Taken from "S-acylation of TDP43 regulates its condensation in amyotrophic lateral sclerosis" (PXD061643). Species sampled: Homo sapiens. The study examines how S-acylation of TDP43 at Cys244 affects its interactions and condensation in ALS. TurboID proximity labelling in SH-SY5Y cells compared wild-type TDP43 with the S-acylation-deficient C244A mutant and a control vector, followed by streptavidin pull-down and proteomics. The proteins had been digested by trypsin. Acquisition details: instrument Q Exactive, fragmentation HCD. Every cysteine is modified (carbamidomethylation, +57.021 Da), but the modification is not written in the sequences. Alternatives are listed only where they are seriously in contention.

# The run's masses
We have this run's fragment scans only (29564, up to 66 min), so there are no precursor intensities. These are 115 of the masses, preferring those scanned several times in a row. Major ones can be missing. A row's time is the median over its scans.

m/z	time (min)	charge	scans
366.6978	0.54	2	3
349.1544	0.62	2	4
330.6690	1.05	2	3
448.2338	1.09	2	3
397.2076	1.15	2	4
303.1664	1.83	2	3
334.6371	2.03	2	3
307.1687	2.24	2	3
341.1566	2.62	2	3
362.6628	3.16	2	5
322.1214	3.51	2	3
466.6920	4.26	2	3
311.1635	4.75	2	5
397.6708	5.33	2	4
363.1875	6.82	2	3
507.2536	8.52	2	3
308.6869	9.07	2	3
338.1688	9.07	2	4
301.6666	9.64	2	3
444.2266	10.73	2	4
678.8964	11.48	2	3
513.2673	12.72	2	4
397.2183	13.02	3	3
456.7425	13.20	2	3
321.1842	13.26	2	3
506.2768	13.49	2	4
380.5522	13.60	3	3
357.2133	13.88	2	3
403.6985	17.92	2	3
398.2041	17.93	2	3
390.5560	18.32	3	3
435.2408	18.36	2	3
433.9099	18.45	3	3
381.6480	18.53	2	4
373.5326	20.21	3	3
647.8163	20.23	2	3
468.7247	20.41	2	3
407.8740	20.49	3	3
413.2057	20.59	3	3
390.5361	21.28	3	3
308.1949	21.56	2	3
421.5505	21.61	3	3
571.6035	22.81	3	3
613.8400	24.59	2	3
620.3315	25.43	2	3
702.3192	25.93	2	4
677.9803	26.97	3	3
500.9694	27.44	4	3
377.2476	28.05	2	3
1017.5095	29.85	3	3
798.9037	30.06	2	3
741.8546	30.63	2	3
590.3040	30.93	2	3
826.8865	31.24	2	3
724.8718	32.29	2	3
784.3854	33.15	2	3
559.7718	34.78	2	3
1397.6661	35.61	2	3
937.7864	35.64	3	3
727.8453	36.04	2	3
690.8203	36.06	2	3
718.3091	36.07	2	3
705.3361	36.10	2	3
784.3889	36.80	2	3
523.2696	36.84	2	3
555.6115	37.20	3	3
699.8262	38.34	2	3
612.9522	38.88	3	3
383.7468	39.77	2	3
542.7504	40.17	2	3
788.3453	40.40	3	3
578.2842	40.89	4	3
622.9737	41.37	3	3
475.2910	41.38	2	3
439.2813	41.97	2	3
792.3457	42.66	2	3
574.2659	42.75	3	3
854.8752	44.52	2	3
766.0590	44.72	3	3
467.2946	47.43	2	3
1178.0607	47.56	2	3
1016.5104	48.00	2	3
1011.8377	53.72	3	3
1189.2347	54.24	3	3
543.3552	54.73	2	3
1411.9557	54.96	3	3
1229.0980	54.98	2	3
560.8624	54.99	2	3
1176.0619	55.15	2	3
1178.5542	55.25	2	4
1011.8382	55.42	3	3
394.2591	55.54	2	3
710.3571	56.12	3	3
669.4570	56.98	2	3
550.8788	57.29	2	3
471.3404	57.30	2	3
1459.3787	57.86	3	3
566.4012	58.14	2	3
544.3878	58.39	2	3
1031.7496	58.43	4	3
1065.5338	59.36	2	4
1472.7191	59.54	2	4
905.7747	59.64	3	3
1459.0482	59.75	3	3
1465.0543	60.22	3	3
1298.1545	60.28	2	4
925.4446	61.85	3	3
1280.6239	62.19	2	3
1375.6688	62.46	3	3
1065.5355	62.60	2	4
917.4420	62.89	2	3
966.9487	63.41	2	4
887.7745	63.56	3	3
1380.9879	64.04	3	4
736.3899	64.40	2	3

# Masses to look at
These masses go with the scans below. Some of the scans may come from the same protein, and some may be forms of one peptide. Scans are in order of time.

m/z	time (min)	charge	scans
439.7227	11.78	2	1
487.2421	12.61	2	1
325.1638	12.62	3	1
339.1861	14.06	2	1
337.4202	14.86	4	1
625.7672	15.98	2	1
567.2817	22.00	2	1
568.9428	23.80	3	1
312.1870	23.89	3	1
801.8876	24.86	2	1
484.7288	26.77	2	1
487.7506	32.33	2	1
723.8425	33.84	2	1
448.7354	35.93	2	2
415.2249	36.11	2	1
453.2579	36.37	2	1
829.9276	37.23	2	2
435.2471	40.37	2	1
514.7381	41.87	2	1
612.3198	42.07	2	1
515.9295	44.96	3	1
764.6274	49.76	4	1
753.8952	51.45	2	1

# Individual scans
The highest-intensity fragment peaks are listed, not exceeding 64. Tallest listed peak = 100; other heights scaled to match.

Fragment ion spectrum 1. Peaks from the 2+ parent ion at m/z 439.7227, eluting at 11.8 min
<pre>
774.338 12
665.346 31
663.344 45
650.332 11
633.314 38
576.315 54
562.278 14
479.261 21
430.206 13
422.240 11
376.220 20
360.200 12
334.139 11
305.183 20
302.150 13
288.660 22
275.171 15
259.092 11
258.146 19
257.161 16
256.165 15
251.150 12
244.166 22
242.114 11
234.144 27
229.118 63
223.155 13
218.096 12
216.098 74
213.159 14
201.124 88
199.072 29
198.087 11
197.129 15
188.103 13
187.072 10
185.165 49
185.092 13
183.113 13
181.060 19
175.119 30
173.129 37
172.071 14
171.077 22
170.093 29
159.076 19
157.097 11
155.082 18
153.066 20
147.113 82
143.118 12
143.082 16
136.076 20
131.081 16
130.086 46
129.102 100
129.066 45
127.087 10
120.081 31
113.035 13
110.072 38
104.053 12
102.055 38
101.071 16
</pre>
Interpreted peaks: 147.113 (y1 +K); 275.171 (y2 +Q); 422.240 (y3 +F); 479.261 (y4 +G); 576.315 (y5 +P); 288.660 (y5^2); 663.344 (y6 +S); 216.098 (b2 +TN); 129.102 (y1-18); 130.086 (y1-17); 257.161 (y2-18); 258.146 (y2-17); 198.087 (b2-18); 199.072 (b2-17); 188.103 (a2); 242.114 (int(SPG)); 302.150 (int(PGF)); 430.206 (int(PGFQ)); 101.071 (immonium Q); 120.081 (immonium F)
Sequences that fit:
* TNSPGFQK: confident, 99%

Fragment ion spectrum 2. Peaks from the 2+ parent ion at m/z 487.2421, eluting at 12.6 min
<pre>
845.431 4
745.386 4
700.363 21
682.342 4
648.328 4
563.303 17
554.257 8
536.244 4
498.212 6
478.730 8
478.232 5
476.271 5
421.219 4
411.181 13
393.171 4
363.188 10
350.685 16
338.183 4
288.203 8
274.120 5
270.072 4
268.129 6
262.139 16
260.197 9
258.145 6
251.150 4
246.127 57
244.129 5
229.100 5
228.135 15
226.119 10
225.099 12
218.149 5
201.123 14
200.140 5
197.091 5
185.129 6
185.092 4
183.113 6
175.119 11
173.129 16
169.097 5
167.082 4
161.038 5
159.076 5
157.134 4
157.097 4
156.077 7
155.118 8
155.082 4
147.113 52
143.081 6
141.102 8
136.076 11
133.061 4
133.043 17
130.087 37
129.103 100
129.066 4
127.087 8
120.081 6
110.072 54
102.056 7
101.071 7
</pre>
Interpreted peaks: 147.113 (y1 +K); 262.139 (y2 +D); 363.188 (y3 +T); 476.271 (y4 +L); 563.303 (y5 +S); 700.363 (y6 +H); 350.685 (y6^2); 274.120 (b2 +CL); 411.181 (b3 +H); 498.212 (b4 +S); 129.103 (y1-18); 130.087 (y1-17); 244.129 (y2-18); 393.171 (b3-18); 133.043 (a1); 246.127 (a2); 478.232 (prec-18^2); 478.730 (prec-17^2); 173.129 (int(SL-28)); 183.113 (int(SL-18)); 201.123 (int(SL)); 225.099 (int(HS)); 251.150 (int(LH)); 338.183 (int(LHS)); 110.072 (immonium H)
Sequences that fit:
* CLHSLTDK: confident, 99%

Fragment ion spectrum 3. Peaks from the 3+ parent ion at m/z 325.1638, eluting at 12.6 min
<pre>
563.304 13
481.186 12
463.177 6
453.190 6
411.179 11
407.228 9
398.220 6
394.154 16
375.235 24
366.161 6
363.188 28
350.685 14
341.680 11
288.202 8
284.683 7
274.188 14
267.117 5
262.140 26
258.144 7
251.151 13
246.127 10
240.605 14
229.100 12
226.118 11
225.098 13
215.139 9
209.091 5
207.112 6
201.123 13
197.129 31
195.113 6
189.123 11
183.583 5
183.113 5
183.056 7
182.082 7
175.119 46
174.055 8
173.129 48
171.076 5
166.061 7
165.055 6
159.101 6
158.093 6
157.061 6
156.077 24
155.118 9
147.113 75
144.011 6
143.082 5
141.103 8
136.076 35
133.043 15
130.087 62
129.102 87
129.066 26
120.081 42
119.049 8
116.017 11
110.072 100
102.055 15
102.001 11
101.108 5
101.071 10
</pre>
Same neutral mass as scan 2, in a different charge state and at about the same time. Shared peaks include that scan's b3, y1, y2, y3, y5 and y6^2.
Interpreted peaks: 147.113 (y1 +K); 262.140 (y2 +D); 363.188 (y3 +T); 563.304 (y5 +SL); 350.685 (y6^2 +H); 407.228 (y7^2 +L); 411.179 (b3 +CLH); 129.102 (y1-18); 130.087 (y1-17); 341.680 (y6-18^2); 398.220 (y7-18^2); 240.605 (b4-18^2); 133.043 (a1); 246.127 (a2); 101.108 (immonium K); 110.072 (immonium H)
Sequences that fit:
* CLHSLTDK: confident, 99%

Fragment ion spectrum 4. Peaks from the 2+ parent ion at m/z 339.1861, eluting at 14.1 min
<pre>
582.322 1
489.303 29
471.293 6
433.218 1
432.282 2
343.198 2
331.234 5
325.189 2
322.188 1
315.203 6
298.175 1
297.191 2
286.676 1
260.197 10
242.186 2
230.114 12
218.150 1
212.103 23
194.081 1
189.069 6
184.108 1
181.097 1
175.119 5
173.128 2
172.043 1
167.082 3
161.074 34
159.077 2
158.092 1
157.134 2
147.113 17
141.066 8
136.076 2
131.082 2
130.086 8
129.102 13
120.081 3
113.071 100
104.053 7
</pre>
Interpreted peaks: 147.113 (y1 +K); 260.197 (y2 +L); 331.234 (y3 +A); 432.282 (y4 +T); 489.303 (y5 +G); 189.069 (b2 +GM); 129.102 (y1-18); 130.086 (y1-17); 242.186 (y2-18); 471.293 (y5-18); 161.074 (a2); 212.103 (int(GTA-18)); 230.114 (int(GTA)); 343.198 (int(GTAL)); 104.053 (immonium M)
Sequences that fit:
* GMGTALK: confident, 99%

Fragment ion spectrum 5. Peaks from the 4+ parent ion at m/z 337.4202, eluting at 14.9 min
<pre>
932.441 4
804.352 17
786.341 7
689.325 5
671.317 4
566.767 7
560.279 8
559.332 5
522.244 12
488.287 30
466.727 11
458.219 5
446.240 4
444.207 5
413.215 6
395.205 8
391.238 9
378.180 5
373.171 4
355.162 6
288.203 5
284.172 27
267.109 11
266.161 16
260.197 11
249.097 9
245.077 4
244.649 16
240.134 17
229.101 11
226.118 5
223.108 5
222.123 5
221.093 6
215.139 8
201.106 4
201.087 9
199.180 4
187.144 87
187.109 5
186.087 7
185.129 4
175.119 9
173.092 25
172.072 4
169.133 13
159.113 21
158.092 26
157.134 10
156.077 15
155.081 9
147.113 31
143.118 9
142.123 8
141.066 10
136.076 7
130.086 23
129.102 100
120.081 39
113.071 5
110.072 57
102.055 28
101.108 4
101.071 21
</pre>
Interpreted peaks: 147.113 (y1 +K); 284.172 (y2 +H); 413.215 (y3 +E); 560.279 (y4 +F); 689.325 (y5 +E); 804.352 (y6 +D); 932.441 (y7 +K); 466.727 (y7^2); 566.767 (y9^2 +AE); 378.180 (y9^3); 215.139 (b2 +TL); 129.102 (y1-18); 130.086 (y1-17); 266.161 (y2-18); 395.205 (y3-18); 671.317 (y5-18); 786.341 (y6-18); 458.219 (y7-17^2); 522.244 (y8-18^2); 187.144 (a2); 157.134 (int(LA-28)); 173.092 (int(AE-28)); 185.129 (int(LA)); 201.087 (int(AE)); 245.077 (int(DE)); 249.097 (int(EH-18)); 267.109 (int(EH)); 355.162 (int(EKD-18)); 373.171 (int(EKD)); 444.207 (int(AEKD)); 101.108 (immonium K); 102.055 (immonium E); 110.072 (immonium H); 120.081 (immonium F)
Sequences that fit:
* TLAEKDEFEHK: confident, 99%

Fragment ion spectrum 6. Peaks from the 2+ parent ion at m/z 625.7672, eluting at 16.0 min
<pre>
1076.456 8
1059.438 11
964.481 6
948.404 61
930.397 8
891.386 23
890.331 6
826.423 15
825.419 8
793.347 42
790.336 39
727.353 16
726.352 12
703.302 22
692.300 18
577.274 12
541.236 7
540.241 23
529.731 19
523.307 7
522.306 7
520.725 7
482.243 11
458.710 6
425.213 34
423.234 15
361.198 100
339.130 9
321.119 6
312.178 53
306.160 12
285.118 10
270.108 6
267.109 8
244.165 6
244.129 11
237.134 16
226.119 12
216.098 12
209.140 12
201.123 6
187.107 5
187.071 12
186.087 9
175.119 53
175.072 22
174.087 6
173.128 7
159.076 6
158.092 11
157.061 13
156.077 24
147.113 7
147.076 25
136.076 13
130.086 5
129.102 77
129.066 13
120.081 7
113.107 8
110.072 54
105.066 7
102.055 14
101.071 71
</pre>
Interpreted peaks: 175.119 (y1 +R); 425.213 (y3 +SY); 540.241 (y4 +D); 703.302 (y5 +Y); 790.336 (y6 +S); 891.386 (y7 +T); 948.404 (y8 +G); 1076.456 (y9 +Q); 175.072 (b2 +SS); 158.092 (y1-17); 930.397 (y8-18); 1059.438 (y9-17); 529.731 (y9-18^2); 157.061 (b2-18); 285.118 (b3-18); 147.076 (a2); 101.071 (immonium Q); 136.076 (immonium Y)
Sequences that fit:
* SSQGTSYDSYR: confident, 99%
Likely interfering peptide: VSVHVIEGDHR (2+, m/z 624.33): 187.107 (b2); 312.178 (y2); 423.234 (b4); 522.306 (b5); 726.352 (y6); 825.419 (y7)

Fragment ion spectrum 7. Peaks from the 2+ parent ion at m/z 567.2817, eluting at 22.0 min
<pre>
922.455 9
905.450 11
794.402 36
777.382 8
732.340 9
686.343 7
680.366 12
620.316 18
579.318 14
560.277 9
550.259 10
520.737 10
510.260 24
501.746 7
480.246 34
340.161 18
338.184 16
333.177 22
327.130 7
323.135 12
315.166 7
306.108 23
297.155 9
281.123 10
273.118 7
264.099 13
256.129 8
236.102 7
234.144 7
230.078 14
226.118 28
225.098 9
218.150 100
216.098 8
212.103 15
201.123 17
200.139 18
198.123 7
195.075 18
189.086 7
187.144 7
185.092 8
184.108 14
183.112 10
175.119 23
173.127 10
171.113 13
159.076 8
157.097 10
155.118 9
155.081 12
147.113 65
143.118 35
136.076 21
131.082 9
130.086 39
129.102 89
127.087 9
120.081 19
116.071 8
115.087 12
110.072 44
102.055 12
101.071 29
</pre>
Interpreted peaks: 147.113 (y1 +K); 218.150 (y2 +A); 333.177 (y3 +D); 480.246 (y4 +F); 579.318 (y5 +V); 680.366 (y6 +T); 794.402 (y7 +N); 922.455 (y8 +Q); 510.260 (y9^2 +P); 212.103 (b2 +NP); 340.161 (b3 +Q); 129.102 (y1-18); 130.086 (y1-17); 200.139 (y2-18); 201.123 (y2-17); 315.166 (y3-18); 777.382 (y7-17); 501.746 (y9-17^2); 195.075 (b2-17); 323.135 (b3-17); 184.108 (a2); 198.123 (int(PQ-28)); 216.098 (int(NT)); 226.118 (int(PQ)); 101.071 (immonium Q); 120.081 (immonium F)
Sequences that fit:
* NPQNTVFDAK: confident, 99%

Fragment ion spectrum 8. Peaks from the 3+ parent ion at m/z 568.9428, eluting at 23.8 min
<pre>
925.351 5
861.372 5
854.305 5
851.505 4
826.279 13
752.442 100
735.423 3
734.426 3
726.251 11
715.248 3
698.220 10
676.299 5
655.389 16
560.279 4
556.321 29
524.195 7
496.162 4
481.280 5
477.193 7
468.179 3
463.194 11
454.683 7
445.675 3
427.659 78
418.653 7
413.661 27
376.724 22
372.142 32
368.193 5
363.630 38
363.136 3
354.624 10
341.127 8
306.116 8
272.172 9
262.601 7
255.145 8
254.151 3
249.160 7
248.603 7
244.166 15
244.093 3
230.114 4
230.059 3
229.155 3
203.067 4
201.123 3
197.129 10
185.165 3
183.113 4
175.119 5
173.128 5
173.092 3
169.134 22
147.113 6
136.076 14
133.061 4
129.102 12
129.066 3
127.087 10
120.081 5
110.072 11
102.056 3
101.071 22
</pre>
Interpreted peaks: 175.119 (y1 +R); 272.172 (y2 +P); 556.321 (y5 +GNI); 655.389 (y6 +V); 752.442 (y7 +P); 376.724 (y7^2); 851.505 (y8 +V); 524.195 (b4); 262.601 (b4^2); 306.116 (b5^2 +S); 726.251 (b6 +D); 363.630 (b6^2); 854.305 (b7 +Q); 427.659 (b7^2); 477.193 (b8^2 +V); 255.145 (y2-17); 354.624 (b6-18^2); 418.653 (b7-18^2); 169.134 (int(VP-28)); 197.129 (int(VP)); 203.067 (int(SD)); 244.093 (int(DQ)); 254.151 (int(PVG)); 368.193 (int(PVGN)); 481.280 (int(PVGNI)); 101.071 (immonium Q); 110.072 (immonium H)
Sequences that fit:
* M(+15.99)QE(-18.01)HSDQVPVGNIPR: leaning, 70%
* M(+15.99)QEHS(-18.01)DQVPVGNIPR: doubtful, 10%
* M(+15.99)QEHSD(-18.01)QVPVGNIPR: doubtful, 5%
* something unlisted: doubtful, 15%
Too few site-determining ions to place the modification firmly.

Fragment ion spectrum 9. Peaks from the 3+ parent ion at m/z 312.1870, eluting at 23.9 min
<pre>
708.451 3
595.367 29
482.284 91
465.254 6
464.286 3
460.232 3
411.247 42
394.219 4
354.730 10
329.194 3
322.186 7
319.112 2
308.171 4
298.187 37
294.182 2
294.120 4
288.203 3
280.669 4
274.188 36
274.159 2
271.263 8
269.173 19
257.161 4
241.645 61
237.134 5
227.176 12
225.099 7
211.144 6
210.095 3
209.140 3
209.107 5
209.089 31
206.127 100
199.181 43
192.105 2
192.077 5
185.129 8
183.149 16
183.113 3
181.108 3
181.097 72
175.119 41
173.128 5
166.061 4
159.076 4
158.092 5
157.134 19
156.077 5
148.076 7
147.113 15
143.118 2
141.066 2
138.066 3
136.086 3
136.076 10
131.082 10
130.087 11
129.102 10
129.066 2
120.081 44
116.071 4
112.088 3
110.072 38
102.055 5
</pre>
Interpreted peaks: 175.119 (y1 +R); 274.188 (y2 +V); 411.247 (y3 +H); 206.127 (y3^2); 482.284 (y4 +A); 241.645 (y4^2); 595.367 (y5 +L); 298.187 (y5^2); 708.451 (y6 +L); 354.730 (y6^2); 269.173 (y7^3 +P); 158.092 (y1-17); 257.161 (y2-17); 394.219 (y3-17); 465.254 (y4-17); 102.055 (a1); 157.134 (int(LA-28)); 183.149 (int(PL-28)); 185.129 (int(LA)); 199.181 (int(LL-28)); 209.140 (int(HV-28)); 211.144 (int(PL)); 227.176 (int(LL)); 237.134 (int(HV)); 308.171 (int(AHV)); 322.186 (int(LAH)); 110.072 (immonium H); 112.088 (immonium R-17)
Sequences that fit:
* EPLLAHVR: confident, 99%

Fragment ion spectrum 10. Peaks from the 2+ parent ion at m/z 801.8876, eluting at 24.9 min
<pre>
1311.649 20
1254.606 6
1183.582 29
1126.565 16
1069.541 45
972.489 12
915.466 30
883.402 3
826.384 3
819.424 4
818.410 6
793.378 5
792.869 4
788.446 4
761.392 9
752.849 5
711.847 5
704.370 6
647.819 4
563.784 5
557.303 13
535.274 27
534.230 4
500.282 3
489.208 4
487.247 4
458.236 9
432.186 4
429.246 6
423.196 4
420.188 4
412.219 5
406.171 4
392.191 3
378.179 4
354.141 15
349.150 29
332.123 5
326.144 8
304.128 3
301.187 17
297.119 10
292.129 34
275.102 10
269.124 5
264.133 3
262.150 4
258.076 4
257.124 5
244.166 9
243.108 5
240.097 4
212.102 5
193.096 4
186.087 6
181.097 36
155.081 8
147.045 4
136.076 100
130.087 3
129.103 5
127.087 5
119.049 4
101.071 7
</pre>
Interpreted peaks: 244.166 (y2 +PK); 301.187 (y3 +G); 429.246 (y4 +Q); 500.282 (y5 +A); 557.303 (y6 +G); 704.370 (y7 +F); 761.392 (y8 +G); 818.410 (y9 +G); 915.466 (y10 +P); 458.236 (y10^2); 972.489 (y11 +G); 1069.541 (y12 +P); 535.274 (y12^2); 1126.565 (y13 +G); 563.784 (y13^2); 1183.582 (y14 +G); 1311.649 (y16 +GA); 292.129 (b2 +YQ); 349.150 (b3 +G); 420.188 (b4 +A); 534.230 (b6 +GG); 129.103 (y1-18); 130.087 (y1-17); 412.219 (y4-17); 711.847 (y17-17^2); 275.102 (b2-17); 332.123 (b3-17); 264.133 (a2); 392.191 (a4); 793.378 (prec-17^2); 127.087 (int(GP-28)); 155.081 (int(GP)); 186.087 (int(QG)); 212.102 (int(GGP)); 243.108 (int(GAGG)); 257.124 (int(QGA)); 269.124 (int(GGPG)); 101.071 (immonium Q); 136.076 (immonium Y)
Sequences that fit:
* YQGAGGPGPGGFGAQGPK: confident, 99%

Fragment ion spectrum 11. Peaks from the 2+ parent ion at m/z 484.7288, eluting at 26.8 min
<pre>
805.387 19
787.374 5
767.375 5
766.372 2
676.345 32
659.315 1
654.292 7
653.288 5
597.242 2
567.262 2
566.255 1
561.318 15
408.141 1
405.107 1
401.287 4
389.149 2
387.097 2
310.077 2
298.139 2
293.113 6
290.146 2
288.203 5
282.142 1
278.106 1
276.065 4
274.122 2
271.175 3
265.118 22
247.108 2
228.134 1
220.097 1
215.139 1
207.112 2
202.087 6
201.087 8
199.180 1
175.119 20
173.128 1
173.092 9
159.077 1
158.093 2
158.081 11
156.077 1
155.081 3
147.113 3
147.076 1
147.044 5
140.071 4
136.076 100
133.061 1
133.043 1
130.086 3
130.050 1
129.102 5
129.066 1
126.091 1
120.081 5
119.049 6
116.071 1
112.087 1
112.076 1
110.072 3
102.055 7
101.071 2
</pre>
Interpreted peaks: 175.119 (y1 +R); 288.203 (y2 +I); 401.287 (y3 +L); 561.318 (y4 +C); 676.345 (y5 +D); 805.387 (y6 +E); 293.113 (b2 +YE); 408.141 (b3 +D); 158.093 (y1-17); 271.175 (y2-17); 659.315 (y5-17); 787.374 (y6-18); 265.118 (a2); 274.122 (int(CL)); 276.065 (int(DC)); 387.097 (int(EDC-18)); 389.149 (int(DCL)); 405.107 (int(EDC)); 102.055 (immonium E); 112.087 (immonium R-17); 133.043 (immonium C(cam)); 136.076 (immonium Y)
Sequences that fit:
* YEDCLIR: confident, 99%

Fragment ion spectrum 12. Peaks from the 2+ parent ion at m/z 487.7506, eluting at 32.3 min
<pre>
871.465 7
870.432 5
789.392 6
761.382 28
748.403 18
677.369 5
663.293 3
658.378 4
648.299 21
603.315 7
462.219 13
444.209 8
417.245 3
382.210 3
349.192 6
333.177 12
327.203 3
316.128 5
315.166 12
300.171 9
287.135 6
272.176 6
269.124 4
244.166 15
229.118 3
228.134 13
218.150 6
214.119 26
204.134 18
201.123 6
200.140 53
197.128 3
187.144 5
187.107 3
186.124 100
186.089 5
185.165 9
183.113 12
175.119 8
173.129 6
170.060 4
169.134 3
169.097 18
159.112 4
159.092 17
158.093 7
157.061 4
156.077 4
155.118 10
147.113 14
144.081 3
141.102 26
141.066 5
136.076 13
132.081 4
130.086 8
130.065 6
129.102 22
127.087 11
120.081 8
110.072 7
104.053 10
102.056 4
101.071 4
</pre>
Interpreted peaks: 147.113 (y1 +K); 204.134 (y2 +G); 333.177 (y3 +E); 462.219 (y4 +E); 648.299 (y5 +W); 761.382 (y6 +L); 214.119 (b2 +NV); 327.203 (b3 +L); 129.102 (y1-18); 130.086 (y1-17); 187.107 (y2-17); 315.166 (y3-18); 444.209 (y4-18); 186.124 (a2); 272.176 (int(LW-28)); 300.171 (int(LW)); 316.128 (int(WE)); 102.056 (immonium E); 159.092 (immonium W)
Sequences that fit:
* NVLWEEGK: confident, 99%

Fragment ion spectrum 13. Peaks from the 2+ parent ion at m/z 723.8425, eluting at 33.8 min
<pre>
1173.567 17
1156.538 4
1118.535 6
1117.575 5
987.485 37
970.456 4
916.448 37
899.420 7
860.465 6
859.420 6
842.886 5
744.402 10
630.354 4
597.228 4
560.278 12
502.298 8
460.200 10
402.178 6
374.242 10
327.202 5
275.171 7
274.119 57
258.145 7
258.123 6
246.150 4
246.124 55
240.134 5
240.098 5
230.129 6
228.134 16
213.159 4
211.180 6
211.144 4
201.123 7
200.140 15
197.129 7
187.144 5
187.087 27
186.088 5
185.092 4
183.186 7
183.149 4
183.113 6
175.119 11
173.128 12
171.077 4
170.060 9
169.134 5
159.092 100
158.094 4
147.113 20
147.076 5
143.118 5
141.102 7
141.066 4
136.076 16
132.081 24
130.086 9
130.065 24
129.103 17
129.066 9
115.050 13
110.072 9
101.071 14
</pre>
Interpreted peaks: 147.113 (y1 +K); 275.171 (y2 +Q); 374.242 (y3 +V); 502.298 (y4 +Q); 630.354 (y5 +Q); 744.402 (y6 +N); 859.420 (y7 +D); 916.448 (y8 +G); 987.485 (y9 +A); 1173.567 (y10 +W); 274.119 (b2 +SW); 460.200 (b3 +W); 129.103 (y1-18); 130.086 (y1-17); 258.145 (y2-17); 899.420 (y8-17); 970.456 (y9-17); 1156.538 (y10-17); 246.124 (a2); 129.066 (int(AG)); 200.140 (int(QV-28)); 228.134 (int(QV)); 230.129 (int(WA-28)); 258.123 (int(WA)); 101.071 (immonium Q); 159.092 (immonium W)
Sequences that fit:
* SWWAGDNQQVQK: confident, 99%

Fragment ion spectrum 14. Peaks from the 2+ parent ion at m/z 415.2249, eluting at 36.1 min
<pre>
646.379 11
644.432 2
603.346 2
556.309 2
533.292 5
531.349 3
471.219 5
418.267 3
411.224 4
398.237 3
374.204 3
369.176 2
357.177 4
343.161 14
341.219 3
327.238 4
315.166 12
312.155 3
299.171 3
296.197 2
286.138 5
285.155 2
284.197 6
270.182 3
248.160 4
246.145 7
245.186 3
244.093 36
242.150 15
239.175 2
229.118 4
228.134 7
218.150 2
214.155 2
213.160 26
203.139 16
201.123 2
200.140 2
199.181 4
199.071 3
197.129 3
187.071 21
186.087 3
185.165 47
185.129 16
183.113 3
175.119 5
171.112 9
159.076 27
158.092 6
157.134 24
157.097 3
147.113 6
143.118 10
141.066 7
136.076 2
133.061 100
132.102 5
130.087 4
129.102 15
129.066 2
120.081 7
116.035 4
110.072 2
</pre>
Interpreted peaks: 133.061 (y1 +N); 246.145 (y2 +L); 374.204 (y4 +AG); 187.071 (b2 +DA); 244.093 (b3 +G); 343.161 (b4 +V); 116.035 (y1-17); 228.134 (y2-18); 229.118 (y2-17); 285.155 (y3-18); 286.138 (y3-17); 357.177 (y4-17); 159.076 (a2); 315.166 (a4); 242.150 (int(IAG)); 270.182 (int(GVI)); 284.197 (int(VIA)); 341.219 (int(AGVI))
Sequences that fit:
* DAGVIAGLN: confident, 99%

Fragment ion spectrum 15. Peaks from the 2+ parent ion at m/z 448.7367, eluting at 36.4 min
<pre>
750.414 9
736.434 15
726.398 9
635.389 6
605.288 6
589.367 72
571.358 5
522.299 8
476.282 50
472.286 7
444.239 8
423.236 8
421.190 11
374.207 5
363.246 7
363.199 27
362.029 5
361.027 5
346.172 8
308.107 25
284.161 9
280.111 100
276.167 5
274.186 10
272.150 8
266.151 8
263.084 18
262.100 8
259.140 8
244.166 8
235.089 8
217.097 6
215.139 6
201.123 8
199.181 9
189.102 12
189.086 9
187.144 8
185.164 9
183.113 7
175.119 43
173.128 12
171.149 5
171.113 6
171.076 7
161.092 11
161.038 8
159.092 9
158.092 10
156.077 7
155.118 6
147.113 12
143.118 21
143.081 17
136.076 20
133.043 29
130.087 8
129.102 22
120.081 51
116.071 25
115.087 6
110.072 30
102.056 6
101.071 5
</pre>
Interpreted peaks: 175.119 (y1 +R); 276.167 (y2 +T); 363.199 (y3 +S); 476.282 (y4 +L); 589.367 (y5 +L); 736.434 (y6 +F); 308.107 (b2 +CF); 421.190 (b3 +L); 158.092 (y1-17); 259.140 (y2-17); 346.172 (y3-17); 571.358 (y5-18); 133.043 (a1); 280.111 (a2); 161.092 (int(ST-28)); 171.076 (int(ST-18)); 173.128 (int(LS-28)); 183.113 (int(LS-18)); 189.086 (int(ST)); 201.123 (int(LS)); 120.081 (immonium F)
Sequences that fit:
* CFLLSTR: confident, 99%

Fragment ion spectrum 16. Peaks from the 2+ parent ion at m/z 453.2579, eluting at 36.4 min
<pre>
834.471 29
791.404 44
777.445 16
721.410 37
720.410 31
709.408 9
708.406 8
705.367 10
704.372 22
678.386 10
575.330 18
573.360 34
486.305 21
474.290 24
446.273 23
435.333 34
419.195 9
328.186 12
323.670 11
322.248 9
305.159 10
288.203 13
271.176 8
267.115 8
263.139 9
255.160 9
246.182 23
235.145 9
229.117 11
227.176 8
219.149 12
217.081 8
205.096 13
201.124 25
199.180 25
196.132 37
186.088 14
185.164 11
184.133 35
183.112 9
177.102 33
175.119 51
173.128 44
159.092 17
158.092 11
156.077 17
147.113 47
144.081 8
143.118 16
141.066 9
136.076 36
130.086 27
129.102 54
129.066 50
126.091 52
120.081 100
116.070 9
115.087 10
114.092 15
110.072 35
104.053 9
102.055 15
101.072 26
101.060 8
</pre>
Interpreted peaks: 147.113 (y1 +K); 246.182 (y2 +V); 474.290 (y4 +DI); 573.360 (y5 +V); 777.445 (y7 +GF); 834.471 (y8 +G); 129.066 (b2 +AG); 186.088 (b3 +G); 129.102 (y1-18); 130.086 (y1-17); 101.072 (a2); 158.092 (a3); 328.186 (int(VDI)); 419.195 (int(GFVD)); 120.081 (immonium F)
Sequences that fit:
* AGGFVDIVK: confident, 99%

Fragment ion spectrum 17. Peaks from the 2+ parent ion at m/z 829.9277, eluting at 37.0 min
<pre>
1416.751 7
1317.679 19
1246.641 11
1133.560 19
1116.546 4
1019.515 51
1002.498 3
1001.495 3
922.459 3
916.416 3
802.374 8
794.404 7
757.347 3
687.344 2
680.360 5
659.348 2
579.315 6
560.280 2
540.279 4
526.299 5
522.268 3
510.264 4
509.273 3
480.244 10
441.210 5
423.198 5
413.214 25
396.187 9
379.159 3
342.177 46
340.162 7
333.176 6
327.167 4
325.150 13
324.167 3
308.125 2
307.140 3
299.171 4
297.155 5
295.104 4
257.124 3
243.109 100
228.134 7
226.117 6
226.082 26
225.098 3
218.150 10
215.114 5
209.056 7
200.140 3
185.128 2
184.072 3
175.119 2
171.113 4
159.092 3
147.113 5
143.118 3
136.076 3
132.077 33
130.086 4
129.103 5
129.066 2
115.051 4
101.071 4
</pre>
Relative to scan 7, the neutral mass is about 525.29 Da heavier. Shared peaks include scan 7's y2, y3, y4, y5, y6, y7, y8 and y9^2.
Interpreted peaks: 147.113 (y1 +K); 218.150 (y2 +A); 333.176 (y3 +D); 480.244 (y4 +F); 579.315 (y5 +V); 680.360 (y6 +T); 794.404 (y7 +N); 922.459 (y8 +Q); 1019.515 (y9 +P); 510.264 (y9^2); 1133.560 (y10 +N); 1246.641 (y11 +L); 1317.679 (y12 +A); 659.348 (y12^2); 1416.751 (y13 +V); 243.109 (b2 +NQ); 342.177 (b3 +V); 413.214 (b4 +A); 526.299 (b5 +L); 129.103 (y1-18); 130.086 (y1-17); 200.140 (y2-18); 225.098 (b2-18); 226.082 (b2-17); 324.167 (b3-18); 325.150 (b3-17); 396.187 (b4-17); 509.273 (b5-17); 215.114 (a2); 143.118 (int(VA-28)); 171.113 (int(VA)); 185.128 (int(AL)); 226.117 (int(PQ)); 228.134 (int(QV)); 299.171 (int(QVA)); 340.162 (int(NPQ)); 441.210 (int(PQNT)); 540.279 (int(PQNTV)); 687.344 (int(PQNTVF)); 101.071 (immonium Q)
Sequences that fit:
* NQVALNPQNTVFDAK: confident, 99%

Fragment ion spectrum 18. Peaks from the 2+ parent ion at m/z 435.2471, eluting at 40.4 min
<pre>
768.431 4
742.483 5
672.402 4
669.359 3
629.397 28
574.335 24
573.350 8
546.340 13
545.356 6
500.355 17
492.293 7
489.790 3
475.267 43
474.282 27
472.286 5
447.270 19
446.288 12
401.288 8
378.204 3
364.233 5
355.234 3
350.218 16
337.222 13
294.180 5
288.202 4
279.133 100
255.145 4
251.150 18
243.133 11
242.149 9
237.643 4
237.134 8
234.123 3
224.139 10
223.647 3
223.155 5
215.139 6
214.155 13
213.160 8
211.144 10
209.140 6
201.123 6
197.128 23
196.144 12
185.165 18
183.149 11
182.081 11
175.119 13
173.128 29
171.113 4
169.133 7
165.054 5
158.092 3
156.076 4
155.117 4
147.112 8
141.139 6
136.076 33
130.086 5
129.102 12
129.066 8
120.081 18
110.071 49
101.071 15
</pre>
Interpreted peaks: 182.081 (y1 +Y); 279.133 (y2 +P); 378.204 (y3 +V); 242.149 (b2 +QL); 355.234 (b3 +L); 492.293 (b4 +H); 224.139 (b2-18); 337.222 (b3-18); 474.282 (b4-18); 475.267 (b4-17); 237.643 (b4-18^2); 573.350 (b5-18); 574.335 (b5-17); 101.071 (a1); 214.155 (a2); 169.133 (int(VP-28)); 197.128 (int(VP)); 209.140 (int(HV-28)); 223.155 (int(LH-28)); 237.134 (int(HV)); 251.150 (int(LH)); 350.218 (int(LHV)); 364.233 (int(LLH)); 447.270 (int(LHVP)); 110.071 (immonium H); 136.076 (immonium Y)
Sequences that fit:
* QLLHVPY: fairly confident, 95%

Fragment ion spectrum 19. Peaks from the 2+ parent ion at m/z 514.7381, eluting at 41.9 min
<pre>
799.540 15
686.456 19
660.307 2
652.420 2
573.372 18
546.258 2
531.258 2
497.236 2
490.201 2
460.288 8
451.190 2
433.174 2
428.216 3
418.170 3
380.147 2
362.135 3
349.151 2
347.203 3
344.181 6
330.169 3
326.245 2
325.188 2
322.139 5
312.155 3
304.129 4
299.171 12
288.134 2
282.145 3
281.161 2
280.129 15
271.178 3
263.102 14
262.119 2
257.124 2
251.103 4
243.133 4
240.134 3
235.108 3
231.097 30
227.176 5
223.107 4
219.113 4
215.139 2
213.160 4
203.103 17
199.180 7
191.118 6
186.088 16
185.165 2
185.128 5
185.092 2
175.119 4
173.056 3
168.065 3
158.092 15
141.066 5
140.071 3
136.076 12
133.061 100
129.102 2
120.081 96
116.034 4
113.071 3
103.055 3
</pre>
Interpreted peaks: 133.061 (y1 +N); 280.129 (y2 +F); 186.088 (b2 +NA); 299.171 (b3 +L); 428.216 (b4 +E); 116.034 (y1-17); 262.119 (y2-18); 263.102 (y2-17); 281.161 (b3-18); 282.145 (b3-17); 497.236 (b5-18); 158.092 (a2); 271.178 (a3); 185.128 (int(AL)); 191.118 (int(AF-28)); 215.139 (int(LE-28)); 219.113 (int(AF)); 223.107 (int(SY-28)); 235.108 (int(YA)); 243.133 (int(LE)); 251.103 (int(SY)); 304.129 (int(SYA-18)); 322.139 (int(SYA)); 362.135 (int(ESY-18)); 380.147 (int(ESY)); 120.081 (immonium F); 136.076 (immonium Y)
Sequences that fit:
* NALESYAFN: confident, 98%

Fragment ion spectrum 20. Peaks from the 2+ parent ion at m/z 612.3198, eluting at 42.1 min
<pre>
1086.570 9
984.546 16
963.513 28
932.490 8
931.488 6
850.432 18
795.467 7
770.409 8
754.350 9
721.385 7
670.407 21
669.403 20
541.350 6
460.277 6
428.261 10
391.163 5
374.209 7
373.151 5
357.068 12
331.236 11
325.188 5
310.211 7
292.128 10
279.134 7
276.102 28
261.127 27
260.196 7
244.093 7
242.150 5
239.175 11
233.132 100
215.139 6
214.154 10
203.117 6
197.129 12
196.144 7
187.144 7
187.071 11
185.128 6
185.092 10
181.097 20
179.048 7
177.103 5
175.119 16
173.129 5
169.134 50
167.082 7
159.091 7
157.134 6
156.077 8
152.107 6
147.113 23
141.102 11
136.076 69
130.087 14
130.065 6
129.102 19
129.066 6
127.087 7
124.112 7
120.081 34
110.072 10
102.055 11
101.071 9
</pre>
Interpreted peaks: 147.113 (y1 +K); 260.196 (y2 +L); 331.236 (y3 +A); 460.277 (y4 +E); 721.385 (y6 +NF); 850.432 (y7 +E); 963.513 (y8 +I); 261.127 (b2 +M(+15.99)I); 374.209 (b3 +I); 129.102 (y1-18); 130.087 (y1-17); 197.129 (b2-64); 310.211 (b3-64); 233.132 (a2); 373.151 (int(ENF-18)); 391.163 (int(ENF)); 102.055 (immonium E); 120.081 (immonium F)
Sequences that fit:
* M(+15.99)IIENFEALK: confident, 99%

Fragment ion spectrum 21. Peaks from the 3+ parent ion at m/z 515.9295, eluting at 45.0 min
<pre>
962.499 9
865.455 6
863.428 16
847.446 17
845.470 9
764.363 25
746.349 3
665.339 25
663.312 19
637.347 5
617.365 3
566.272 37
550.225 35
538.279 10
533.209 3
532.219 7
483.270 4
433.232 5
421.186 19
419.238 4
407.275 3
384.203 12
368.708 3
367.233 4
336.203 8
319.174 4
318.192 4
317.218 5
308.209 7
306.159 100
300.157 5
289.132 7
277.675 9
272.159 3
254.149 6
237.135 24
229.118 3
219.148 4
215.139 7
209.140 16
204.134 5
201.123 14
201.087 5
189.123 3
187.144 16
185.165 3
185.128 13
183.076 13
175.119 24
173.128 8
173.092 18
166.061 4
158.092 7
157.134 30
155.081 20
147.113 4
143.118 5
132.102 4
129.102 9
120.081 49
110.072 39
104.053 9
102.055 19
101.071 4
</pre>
Interpreted peaks: 175.119 (y1 +R); 306.159 (y2 +M); 421.186 (y3 +D); 550.225 (y4 +E); 663.312 (y5 +L); 764.363 (y6 +T); 863.428 (y7 +V); 962.499 (y8 +V); 201.087 (b2 +EA); 158.092 (y1-17); 289.132 (y2-17); 532.219 (y4-18); 746.349 (y6-18); 183.076 (b2-18); 566.272 (b5-18); 665.339 (b6-18); 865.455 (b8-18); 433.232 (b8-18^2); 102.055 (a1); 173.092 (a2); 173.128 (int(VT-28)); 187.144 (int(TL-28)); 201.123 (int(VT)); 209.140 (int(VH-28)); 215.139 (int(TL)); 237.135 (int(VH)); 336.203 (int(VHV)); 384.203 (int(FVH)); 483.270 (int(FVHV)); 104.053 (immonium M); 110.072 (immonium H); 120.081 (immonium F)
Sequences that fit:
* EAFVHVVTLEDMR: confident, 99%

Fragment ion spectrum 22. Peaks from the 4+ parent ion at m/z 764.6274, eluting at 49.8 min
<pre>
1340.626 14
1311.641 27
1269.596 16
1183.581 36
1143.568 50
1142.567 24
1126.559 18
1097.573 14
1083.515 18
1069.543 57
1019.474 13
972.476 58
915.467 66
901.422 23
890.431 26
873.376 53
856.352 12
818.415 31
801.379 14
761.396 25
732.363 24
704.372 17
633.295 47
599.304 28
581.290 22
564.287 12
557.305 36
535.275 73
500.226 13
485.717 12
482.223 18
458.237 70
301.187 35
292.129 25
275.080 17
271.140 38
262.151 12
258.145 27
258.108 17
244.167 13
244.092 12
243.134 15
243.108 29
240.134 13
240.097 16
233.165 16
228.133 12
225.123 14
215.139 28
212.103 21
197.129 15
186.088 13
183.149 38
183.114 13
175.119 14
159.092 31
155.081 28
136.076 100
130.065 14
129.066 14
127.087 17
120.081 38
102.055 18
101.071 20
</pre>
Compared with scan 10, the neutral mass is about 1452.72 Da heavier. The peaks in common include that scan's y9, y10, y10^2, y12, y12^2, y13, y14 and y16.
Interpreted peaks: 244.167 (y2 +PK); 301.187 (y3 +G); 557.305 (y6 +GAQ); 704.372 (y7 +F); 761.396 (y8 +G); 818.415 (y9 +G); 915.467 (y10 +P); 458.237 (y10^2); 1069.543 (y12 +PG); 535.275 (y12^2); 1126.559 (y13 +G); 1183.581 (y14 +G); 1311.641 (y16 +GA); 732.363 (y30^4); 243.134 (b2 +EL); 599.304 (b5 +EQV); 873.376 (b7 +CN); 1083.515 (b9 +PI); 225.123 (b2-18); 482.223 (b4-18); 581.290 (b5-18); 856.352 (b7-17); 102.055 (a1); 215.139 (a2); 127.087 (int(GP-28)); 129.066 (int(GA)); 155.081 (int(GP)); 186.088 (int(QG)); 212.103 (int(NP)); 228.133 (int(QV)); 240.097 (int(EQ-18)); 240.134 (int(ISG-18)); 243.108 (int(GAGG)); 258.108 (int(EQ)); 258.145 (int(ISG)); 275.080 (int(CN)); 292.129 (int(YQ)); 101.071 (immonium Q); 120.081 (immonium F); 136.076 (immonium Y)
Sequences that fit:
* ELEQVCNPIISGLYQGAGGPGPGGFGAQGPK: confident, 99%

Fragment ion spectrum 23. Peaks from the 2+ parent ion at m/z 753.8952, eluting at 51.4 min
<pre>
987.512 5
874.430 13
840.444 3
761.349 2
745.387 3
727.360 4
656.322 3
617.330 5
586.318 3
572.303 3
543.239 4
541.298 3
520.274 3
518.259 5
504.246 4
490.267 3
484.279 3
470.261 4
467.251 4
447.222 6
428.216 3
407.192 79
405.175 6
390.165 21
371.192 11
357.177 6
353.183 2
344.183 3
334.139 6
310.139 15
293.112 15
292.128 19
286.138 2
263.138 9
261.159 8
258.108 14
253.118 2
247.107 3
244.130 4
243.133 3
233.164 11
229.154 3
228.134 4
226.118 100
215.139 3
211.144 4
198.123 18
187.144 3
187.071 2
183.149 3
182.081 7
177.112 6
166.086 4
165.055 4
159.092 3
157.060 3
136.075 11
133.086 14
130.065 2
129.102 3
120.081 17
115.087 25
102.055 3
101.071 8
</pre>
Interpreted peaks: 182.081 (y1 +Y); 310.139 (y2 +Q); 407.192 (y3 +P); 520.274 (y4 +L); 261.159 (b2 +LF); 447.222 (b4 +AD); 518.259 (b5 +A); 617.330 (b6 +V); 745.387 (b7 +Q); 874.430 (b8 +E); 987.512 (b9 +L); 292.128 (y2-18); 293.112 (y2-17); 390.165 (y3-17); 233.164 (a2); 490.267 (a5); 258.108 (int(ADA)); 286.138 (int(DAV)); 334.139 (int(FAD)); 353.183 (int(QEL-18)); 357.177 (int(VQE)); 371.192 (int(QEL)); 405.175 (int(FADA)); 428.216 (int(AVQE)); 470.261 (int(VQEL)); 484.279 (int(QELL)); 101.071 (immonium Q); 102.055 (immonium E); 120.081 (immonium F); 136.075 (immonium Y)
Sequences that fit:
* LFADAVQELLPQY: confident, 99%

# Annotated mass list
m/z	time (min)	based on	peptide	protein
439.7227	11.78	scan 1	TNSPGFQK	RBM26
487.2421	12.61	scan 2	CLHSLTDK	SYMPK
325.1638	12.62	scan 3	CLHSLTDK	SYMPK
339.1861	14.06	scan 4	GMGTALK	PHB2
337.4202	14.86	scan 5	TLAEKDEFEHK	HSPA1A
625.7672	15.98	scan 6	SSQGTSYDSYR	GEMIN4
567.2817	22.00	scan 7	NPQNTVFDAK	HSPA1A (or a close relative)
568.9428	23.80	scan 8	M(+15.99)QE(-18.01)HSDQVPVGNIPR (site uncertain)	MCM7
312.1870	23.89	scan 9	EPLLAHVR	SYMPK
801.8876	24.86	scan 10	YQGAGGPGPGGFGAQGPK	HSPA1A
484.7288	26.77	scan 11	YEDCLIR	SYMPK
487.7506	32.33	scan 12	NVLWEEGK	SYMPK
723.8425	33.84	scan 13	SWWAGDNQQVQK	CORO7
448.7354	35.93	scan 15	CFLLSTR	CHD4 (or a close relative)
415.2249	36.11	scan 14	DAGVIAGLN	HSPA1A (or a close relative)
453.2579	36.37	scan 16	AGGFVDIVK	ANKHD1
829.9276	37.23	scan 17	NQVALNPQNTVFDAK	HSPA1A
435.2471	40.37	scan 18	QLLHVPY	GEMIN4
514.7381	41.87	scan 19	NALESYAFN	HSPA1A (or a close relative)
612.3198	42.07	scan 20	M(+15.99)IIENFEALK	RBM26
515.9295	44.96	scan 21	EAFVHVVTLEDMR	RBM12
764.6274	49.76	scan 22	ELEQVCNPIISGLYQGAGGPGPGGFGAQGPK	HSPA1A
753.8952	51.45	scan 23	LFADAVQELLPQY	MCM7

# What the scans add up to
- Scans 1 and 20: 2 peptides of RNA-binding protein 26 (RBM26, Q5T8P6). These scans cover residues 5-14 and 516-523 of its 1007 residues.
- Scans 2, 3, 9, 11 and 12: 4 peptides of Symplekin (SYMPK, Q92797). These scans cover residues 226-233, 642-648, 859-866 and 1073-1080 of its 1274 residues.
- Scans 5, 7, 10, 14, 17, 19 and 22: 7 peptides of Heat shock 70 kDa protein 1A (HSPA1A, P0DMV8). These scans cover residues 57-71, 160-168, 540-548, 585-595 and 598-628 of its 641 residues. 3 of the peptides could also come from a close relative.
- Scans 6 and 18: 2 peptides of Gem-associated protein 4 (GEMIN4, P57678). These scans cover residues 337-347 and 883-889 of its 1058 residues.
- Scans 8 and 23: 2 peptides of DNA replication licensing factor MCM7 (MCM7, P33993). These scans cover residues 76-88 and 237-251 of its 719 residues.